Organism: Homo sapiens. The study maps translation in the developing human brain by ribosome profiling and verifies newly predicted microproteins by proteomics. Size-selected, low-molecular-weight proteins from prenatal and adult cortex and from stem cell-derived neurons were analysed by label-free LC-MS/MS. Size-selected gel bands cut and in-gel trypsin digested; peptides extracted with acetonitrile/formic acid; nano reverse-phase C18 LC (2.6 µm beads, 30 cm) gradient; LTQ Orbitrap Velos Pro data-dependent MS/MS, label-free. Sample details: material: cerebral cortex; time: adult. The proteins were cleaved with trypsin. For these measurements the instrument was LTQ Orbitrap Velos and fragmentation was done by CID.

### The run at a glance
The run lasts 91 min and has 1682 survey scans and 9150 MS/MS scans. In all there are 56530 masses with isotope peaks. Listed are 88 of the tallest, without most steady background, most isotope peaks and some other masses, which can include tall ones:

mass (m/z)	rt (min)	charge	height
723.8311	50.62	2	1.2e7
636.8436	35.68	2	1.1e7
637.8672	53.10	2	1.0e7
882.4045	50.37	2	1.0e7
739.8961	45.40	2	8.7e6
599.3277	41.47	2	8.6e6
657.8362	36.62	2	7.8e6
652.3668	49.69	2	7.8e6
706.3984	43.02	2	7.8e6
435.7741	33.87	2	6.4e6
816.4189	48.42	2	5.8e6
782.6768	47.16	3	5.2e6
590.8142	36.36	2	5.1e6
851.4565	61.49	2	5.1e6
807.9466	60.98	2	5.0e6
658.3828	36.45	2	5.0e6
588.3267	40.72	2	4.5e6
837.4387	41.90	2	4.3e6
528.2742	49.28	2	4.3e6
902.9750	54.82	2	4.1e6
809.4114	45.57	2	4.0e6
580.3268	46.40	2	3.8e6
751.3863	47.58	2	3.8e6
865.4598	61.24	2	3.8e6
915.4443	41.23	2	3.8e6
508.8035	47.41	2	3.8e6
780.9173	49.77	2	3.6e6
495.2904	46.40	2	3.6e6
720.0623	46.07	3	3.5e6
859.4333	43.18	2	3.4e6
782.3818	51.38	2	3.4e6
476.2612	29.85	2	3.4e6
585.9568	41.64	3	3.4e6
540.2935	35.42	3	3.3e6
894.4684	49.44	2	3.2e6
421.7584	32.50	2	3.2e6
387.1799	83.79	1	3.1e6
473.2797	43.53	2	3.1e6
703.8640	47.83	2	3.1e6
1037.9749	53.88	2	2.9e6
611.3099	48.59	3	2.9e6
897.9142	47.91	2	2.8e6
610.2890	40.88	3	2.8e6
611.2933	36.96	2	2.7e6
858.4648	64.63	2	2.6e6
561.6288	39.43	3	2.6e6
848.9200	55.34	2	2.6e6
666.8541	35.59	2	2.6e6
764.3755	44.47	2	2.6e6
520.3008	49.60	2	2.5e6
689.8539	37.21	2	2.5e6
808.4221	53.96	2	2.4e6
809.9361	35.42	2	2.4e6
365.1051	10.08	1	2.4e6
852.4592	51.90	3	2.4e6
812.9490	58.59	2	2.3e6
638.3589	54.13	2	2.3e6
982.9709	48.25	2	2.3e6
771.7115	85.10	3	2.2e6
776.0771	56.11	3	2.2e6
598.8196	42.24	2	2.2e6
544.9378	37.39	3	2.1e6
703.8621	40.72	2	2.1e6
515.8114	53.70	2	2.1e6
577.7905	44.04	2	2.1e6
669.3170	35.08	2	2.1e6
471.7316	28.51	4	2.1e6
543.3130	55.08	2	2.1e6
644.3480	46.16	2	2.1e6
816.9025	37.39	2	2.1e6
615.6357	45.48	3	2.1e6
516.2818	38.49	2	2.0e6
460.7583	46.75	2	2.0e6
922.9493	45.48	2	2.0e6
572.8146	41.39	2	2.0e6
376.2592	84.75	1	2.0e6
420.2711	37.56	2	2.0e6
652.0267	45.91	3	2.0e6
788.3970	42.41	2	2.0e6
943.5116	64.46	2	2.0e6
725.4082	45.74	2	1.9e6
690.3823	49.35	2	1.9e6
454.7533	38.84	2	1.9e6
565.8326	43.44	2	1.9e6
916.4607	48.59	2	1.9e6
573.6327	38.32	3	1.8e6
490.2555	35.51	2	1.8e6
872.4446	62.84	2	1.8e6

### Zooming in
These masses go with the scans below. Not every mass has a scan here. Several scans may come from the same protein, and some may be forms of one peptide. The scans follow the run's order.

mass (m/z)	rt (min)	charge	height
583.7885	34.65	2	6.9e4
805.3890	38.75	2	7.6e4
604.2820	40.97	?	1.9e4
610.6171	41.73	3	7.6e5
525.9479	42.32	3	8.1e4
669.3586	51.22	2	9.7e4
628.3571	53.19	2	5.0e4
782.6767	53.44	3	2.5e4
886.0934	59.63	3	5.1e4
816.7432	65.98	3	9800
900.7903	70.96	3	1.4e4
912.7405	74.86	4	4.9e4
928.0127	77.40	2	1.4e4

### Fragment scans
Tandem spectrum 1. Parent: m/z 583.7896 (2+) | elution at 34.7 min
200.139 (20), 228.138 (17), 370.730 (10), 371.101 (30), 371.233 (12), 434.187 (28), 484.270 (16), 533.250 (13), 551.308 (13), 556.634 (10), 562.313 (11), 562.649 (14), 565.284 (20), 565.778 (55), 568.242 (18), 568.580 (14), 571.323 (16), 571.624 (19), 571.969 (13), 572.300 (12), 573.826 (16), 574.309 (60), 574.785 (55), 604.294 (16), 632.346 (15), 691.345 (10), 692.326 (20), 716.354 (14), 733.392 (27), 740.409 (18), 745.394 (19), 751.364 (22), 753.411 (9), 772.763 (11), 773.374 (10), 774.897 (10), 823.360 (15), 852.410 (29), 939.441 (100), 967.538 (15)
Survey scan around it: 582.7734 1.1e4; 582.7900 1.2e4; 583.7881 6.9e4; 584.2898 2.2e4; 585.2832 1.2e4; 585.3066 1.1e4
Marked peaks: 939.441 = y9, 574.785 = p-H2O 2+, 852.410 = y8, 434.187 = y4, 733.392 = b7, 751.364 = y7, 200.139 = a2, 228.138 = b2, 604.294 = y6, 716.354 = b7-NH3, 533.250 = y5
Candidate peptides:
1. NLSTFAVDGKD (almost certain)

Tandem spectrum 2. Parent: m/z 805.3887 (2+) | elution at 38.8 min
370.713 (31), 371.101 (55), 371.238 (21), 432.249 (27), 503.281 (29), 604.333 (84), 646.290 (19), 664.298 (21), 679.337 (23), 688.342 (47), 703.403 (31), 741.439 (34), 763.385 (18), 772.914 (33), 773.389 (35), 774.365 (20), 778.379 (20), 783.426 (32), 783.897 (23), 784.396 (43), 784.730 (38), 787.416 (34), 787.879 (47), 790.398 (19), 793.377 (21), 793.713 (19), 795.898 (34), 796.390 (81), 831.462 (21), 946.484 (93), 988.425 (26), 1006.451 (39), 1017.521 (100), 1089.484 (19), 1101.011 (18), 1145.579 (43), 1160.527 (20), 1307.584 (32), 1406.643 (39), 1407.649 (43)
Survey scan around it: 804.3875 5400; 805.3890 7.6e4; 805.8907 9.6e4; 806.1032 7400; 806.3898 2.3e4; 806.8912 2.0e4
Marked peaks: 1017.521 = y10, 946.484 = y9, 604.333 = y6, 796.390 = p-H2O 2+, 688.342 = y13 2+, 1407.649 = b13 13C, 1145.579 = y11, 1406.643 = b13, 1006.451 = b9, 1307.584 = b12, 703.403 = y7, 503.281 = y5, 432.249 = y4, 679.337 = y13-H2O 2+, 831.462 = y8, 664.298 = b6, 1160.527 = b11-H2O, 1089.484 = b10-H2O, 646.290 = b6-H2O
Candidate peptides:
1. SFTEQADQVTAEVGK (almost certain)

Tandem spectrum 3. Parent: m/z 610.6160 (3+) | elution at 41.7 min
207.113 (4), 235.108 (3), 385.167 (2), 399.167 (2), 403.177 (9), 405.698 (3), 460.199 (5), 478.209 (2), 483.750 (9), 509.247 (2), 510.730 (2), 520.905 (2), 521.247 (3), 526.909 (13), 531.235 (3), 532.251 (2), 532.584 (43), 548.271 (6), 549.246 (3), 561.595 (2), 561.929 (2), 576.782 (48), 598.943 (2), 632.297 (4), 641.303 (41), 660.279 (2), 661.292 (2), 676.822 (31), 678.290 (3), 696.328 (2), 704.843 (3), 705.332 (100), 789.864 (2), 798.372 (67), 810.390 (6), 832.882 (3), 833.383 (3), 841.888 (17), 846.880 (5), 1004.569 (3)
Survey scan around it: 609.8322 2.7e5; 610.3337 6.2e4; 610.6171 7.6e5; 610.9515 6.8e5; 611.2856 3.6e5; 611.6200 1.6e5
Marked peaks: 705.332 = y14 2+, 798.372 = y15 2+, 576.782 = y11 2+, 532.584 = y15 3+, 641.303 = y12 2+, 676.822 = y13 2+, 841.888 = y16 2+, 403.177 = b3-H2O, 483.750 = y9 2+, 810.390 = y8, 548.271 = y10 2+, 460.199 = b4-H2O, 207.113 = a2, 632.297 = y12-H2O 2+, 531.235 = b5-H2O, 833.383 = y16-H2O 2+ 13C, 678.290 = b6, 405.698 = y8 2+, 832.882 = y16-H2O 2+, 235.108 = b2, 549.246 = b5, 509.247 = y5, 510.730 = b9 2+, 660.279 = b6-H2O, 561.929 = y16 3+ 13C, 789.864 = y15-NH3 2+, 478.209 = b4, 561.595 = y16 3+, 696.328 = y14-H2O 2+
Candidate peptides:
1. FSWGAEGQ[Deamidated]RPGFGYGGR (almost certain)

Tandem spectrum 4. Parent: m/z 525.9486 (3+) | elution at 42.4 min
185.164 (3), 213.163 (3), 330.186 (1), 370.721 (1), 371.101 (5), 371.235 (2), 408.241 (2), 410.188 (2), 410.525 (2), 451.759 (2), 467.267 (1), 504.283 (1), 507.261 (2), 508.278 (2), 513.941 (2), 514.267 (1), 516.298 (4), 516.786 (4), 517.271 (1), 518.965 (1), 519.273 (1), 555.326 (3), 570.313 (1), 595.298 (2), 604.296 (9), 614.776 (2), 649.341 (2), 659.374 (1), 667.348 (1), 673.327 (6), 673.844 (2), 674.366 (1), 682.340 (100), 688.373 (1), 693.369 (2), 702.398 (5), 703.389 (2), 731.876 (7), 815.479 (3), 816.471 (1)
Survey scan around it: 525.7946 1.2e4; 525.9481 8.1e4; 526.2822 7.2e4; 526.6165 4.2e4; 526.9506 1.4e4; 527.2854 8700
Marked peaks: 682.340 = y12 2+, 604.296 = y10 2+, 731.876 = y13 2+, 673.327 = y12-H2O 2+, 213.163 = b2, 185.164 = a2, 693.369 = y6, 595.298 = y10-H2O 2+
Candidate peptides:
1. LVGVFHTEYGALNR (highly likely)

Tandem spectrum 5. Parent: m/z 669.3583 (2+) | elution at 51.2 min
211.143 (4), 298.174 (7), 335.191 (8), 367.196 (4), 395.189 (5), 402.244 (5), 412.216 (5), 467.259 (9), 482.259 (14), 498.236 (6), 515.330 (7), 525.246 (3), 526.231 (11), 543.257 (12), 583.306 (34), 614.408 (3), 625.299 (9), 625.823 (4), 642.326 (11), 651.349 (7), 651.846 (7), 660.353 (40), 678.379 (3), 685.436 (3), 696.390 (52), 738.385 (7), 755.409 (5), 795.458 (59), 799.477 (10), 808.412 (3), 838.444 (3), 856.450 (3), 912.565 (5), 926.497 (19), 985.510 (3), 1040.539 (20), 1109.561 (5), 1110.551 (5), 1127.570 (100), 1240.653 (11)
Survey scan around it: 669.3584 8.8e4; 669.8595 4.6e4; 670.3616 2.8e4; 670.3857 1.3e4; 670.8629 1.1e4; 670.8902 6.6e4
Marked peaks: 1127.570 = y10, 795.458 = y7, 696.390 = y6, 660.353 = p-H2O 2+, 583.306 = y5, 1040.539 = y9, 926.497 = y8, 482.259 = y4, 543.257 = b5, 642.326 = b6, 1240.653 = y11, 526.231 = b5-NH3, 625.299 = b6-NH3, 335.191 = y3, 738.385 = b7-NH3, 298.174 = b3, 412.216 = b4, 1110.551 = y10-NH3, 1109.561 = y10-H2O, 395.189 = b4-NH3, 755.409 = b7, 211.143 = b2, 985.510 = b9-H2O, 525.246 = b5-H2O, 838.444 = b8-H2O, 856.450 = b8, 678.379 = y6-H2O
Candidate peptides:
1. PLSNMVLTFSTK (almost certain)

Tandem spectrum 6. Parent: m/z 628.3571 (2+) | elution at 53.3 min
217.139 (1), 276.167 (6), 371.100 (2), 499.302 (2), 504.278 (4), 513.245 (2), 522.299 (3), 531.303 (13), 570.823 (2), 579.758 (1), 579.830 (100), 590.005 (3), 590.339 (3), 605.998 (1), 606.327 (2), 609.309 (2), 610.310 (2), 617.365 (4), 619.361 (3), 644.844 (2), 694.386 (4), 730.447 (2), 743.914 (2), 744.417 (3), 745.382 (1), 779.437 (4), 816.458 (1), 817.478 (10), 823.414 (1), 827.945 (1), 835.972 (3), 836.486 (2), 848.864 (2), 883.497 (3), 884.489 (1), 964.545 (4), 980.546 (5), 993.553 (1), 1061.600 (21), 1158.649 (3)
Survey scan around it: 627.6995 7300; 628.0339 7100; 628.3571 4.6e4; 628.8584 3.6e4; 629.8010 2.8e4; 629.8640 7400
Marked peaks: 579.830 = y10 2+, 1061.600 = y9, 531.303 = y9 2+, 817.478 = y7, 276.167 = y2, 980.546 = b9, 617.365 = y5, 504.278 = y4, 964.545 = y8, 522.299 = y9-H2O 2+, 1158.649 = y10, 730.447 = y6, 570.823 = y10-H2O 2+
Candidate peptides:
1. PPPFSLIVETR (almost certain)

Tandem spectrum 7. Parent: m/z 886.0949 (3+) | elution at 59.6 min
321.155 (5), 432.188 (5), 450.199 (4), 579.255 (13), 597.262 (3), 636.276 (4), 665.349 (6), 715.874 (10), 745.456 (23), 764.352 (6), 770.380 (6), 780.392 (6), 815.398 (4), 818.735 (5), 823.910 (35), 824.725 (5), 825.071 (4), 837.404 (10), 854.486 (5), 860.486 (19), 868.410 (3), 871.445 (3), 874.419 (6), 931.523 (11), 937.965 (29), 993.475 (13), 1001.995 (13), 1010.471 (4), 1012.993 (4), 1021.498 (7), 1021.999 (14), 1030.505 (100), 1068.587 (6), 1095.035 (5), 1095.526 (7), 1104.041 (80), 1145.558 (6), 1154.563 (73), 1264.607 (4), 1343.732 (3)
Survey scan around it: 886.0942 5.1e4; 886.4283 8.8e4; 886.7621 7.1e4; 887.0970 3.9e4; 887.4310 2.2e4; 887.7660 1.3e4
Marked peaks: 1030.505 = y19 2+, 1104.041 = y20 2+, 1154.563 = y21 2+, 823.910 = y15 2+, 937.965 = y17 2+, 745.456 = y7, 860.486 = y8, 1021.999 = y19-NH3 2+, 1001.995 = y18 2+, 993.475 = y18-NH3 2+, 579.255 = b6-H2O, 931.523 = y9, 715.874 = y13 2+, 1021.498 = y19-H2O 2+, 1095.526 = y20-NH3 2+, 780.392 = y14 2+, 1145.558 = y21-H2O 2+, 665.349 = y12 2+, 1068.587 = y10, 432.188 = b5-H2O, 1095.035 = y20-H2O 2+, 450.199 = b5, 1264.607 = y23 2+, 815.398 = y15-NH3 2+, 636.276 = b7-H2O, 597.262 = b6, 871.445 = y16-H2O 2+
Candidate peptides:
1. GAGYTFGQDISETFNHAN[Deamidated]GLTLVSR (almost certain)

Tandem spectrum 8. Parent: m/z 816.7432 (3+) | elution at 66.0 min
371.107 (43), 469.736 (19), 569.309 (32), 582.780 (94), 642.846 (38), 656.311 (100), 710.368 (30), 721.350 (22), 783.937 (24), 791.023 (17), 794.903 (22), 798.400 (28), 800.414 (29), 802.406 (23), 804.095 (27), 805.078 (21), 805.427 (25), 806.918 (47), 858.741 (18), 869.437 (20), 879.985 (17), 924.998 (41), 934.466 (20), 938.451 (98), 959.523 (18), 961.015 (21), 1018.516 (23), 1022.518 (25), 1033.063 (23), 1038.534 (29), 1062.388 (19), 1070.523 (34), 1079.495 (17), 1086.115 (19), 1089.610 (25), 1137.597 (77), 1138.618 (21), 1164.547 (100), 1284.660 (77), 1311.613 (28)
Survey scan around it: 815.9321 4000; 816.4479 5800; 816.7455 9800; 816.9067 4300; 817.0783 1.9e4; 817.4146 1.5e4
Marked peaks: 656.311 = y10 2+, 1164.547 = y9, 938.451 = y7, 582.780 = y9 2+, 1284.660 = b11, 1137.597 = b10, 642.846 = b11 2+, 569.309 = b10 2+, 710.368 = y5, 1038.534 = b9, 1311.613 = y10, 934.466 = b16-H2O 2+, 469.736 = y7 2+
Candidate peptides:
1. ILVHGFQNEVFPEPMFTWTR (highly likely)

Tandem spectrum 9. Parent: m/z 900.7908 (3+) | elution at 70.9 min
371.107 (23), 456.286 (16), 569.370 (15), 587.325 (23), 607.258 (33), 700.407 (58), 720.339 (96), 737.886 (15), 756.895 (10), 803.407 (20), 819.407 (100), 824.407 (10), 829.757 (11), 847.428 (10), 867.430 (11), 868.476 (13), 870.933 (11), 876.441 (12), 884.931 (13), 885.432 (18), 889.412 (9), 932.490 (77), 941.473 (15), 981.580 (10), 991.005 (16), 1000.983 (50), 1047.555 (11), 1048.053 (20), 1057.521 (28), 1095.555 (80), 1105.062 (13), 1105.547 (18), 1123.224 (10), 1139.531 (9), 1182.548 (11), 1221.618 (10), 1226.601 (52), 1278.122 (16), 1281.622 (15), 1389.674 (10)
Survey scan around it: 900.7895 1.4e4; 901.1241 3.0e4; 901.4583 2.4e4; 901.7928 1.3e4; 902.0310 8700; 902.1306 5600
Marked peaks: 819.407 = y7, 720.339 = y6, 1095.555 = y9, 932.490 = y8, 700.407 = b6, 1226.601 = y10, 1000.983 = y17 2+, 607.258 = y5, 1057.521 = y18 2+, 587.325 = b5, 1048.053 = b18 2+ 13C, 803.407 = b14 2+, 885.432 = b15 2+ 13C, 991.005 = b17 2+, 737.886 = b13 2+, 941.473 = b16 2+, 884.931 = b15 2+, 1105.062 = b19 2+, 1047.555 = b18 2+, 981.580 = b9, 1389.674 = y11
Candidate peptides:
1. MKVEVLPALTDNYMYLVIDDETK (almost certain)

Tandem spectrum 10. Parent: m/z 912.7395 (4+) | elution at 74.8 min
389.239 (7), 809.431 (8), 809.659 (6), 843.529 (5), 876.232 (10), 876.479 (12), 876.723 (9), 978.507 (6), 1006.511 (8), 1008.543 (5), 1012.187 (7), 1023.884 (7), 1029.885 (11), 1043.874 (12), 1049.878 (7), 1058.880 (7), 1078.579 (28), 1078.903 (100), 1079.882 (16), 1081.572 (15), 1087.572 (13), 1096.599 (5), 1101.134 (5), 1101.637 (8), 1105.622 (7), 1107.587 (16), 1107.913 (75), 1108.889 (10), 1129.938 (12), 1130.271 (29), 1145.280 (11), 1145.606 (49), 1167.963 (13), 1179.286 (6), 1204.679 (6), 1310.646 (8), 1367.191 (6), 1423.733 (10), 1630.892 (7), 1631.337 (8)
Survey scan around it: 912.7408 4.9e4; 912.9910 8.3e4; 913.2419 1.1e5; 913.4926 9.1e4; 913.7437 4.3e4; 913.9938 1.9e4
Marked peaks: 1130.271 = b32 3+ 13C, 1078.579 = y30 3+, 1107.587 = y31 3+, 1129.938 = b32 3+, 1145.280 = y32 3+, 1310.646 = b13, 1101.637 = y20 2+ 13C, 1006.511 = b9-H2O, 389.239 = y3, 1105.622 = y9, 1204.679 = y10, 843.529 = y7, 1101.134 = y20 2+
Candidate peptides:
1. LTISPDYAYGATGHPGIIPPHATLVFDVELLKLE (highly likely)

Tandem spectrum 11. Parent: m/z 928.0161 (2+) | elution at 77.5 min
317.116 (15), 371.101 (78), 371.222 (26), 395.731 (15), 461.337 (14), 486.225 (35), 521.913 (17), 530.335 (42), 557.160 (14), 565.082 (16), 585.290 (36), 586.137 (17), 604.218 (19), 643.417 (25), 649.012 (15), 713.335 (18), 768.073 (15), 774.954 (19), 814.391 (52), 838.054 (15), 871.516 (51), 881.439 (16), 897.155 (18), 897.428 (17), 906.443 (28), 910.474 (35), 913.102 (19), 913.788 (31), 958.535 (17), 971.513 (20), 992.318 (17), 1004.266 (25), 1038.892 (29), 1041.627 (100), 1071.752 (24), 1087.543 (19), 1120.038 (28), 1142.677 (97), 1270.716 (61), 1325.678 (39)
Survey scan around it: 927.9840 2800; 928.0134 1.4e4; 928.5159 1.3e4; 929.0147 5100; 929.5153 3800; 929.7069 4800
Marked peaks: 1041.627 = y9, 1142.677 = y10, 1270.716 = y11, 814.391 = b8, 871.516 = y7, 530.335 = y4, 1325.678 = b13, 585.290 = b6, 486.225 = b5, 643.417 = y5, 713.335 = b7
Candidate peptides:
1. ADVEAVQTGLDLLEILR (highly likely)

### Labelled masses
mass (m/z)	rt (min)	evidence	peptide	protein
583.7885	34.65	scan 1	NLSTFAVDGKD	GATD3
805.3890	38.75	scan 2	SFTEQADQVTAEVGK	QDPR
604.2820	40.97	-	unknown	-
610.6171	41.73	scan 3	FSWGAEGQ[Deamidated]RPGFGYGGR	MBP
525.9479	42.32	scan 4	LVGVFHTEYGALNR	NIPSNAP3A
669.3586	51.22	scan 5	PLSNMVLTFSTK	NDUFS4
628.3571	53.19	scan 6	PPPFSLIVETR	SYNJ1
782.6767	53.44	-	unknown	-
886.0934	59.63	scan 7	GAGYTFGQDISETFNHAN[Deamidated]GLTLVSR	PPP2CA (or a close relative)
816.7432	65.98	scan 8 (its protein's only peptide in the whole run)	ILVHGFQNEVFPEPMFTWTR	IGSF21 (rests on one peptide)
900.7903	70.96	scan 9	MKVEVLPALTDNYMYLVIDDETK	HAGH
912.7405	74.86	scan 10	LTISPDYAYGATGHPGIIPPHATLVFDVELLKLE	FKBP1A (or a close relative)
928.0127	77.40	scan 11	ADVEAVQTGLDLLEILR	CNP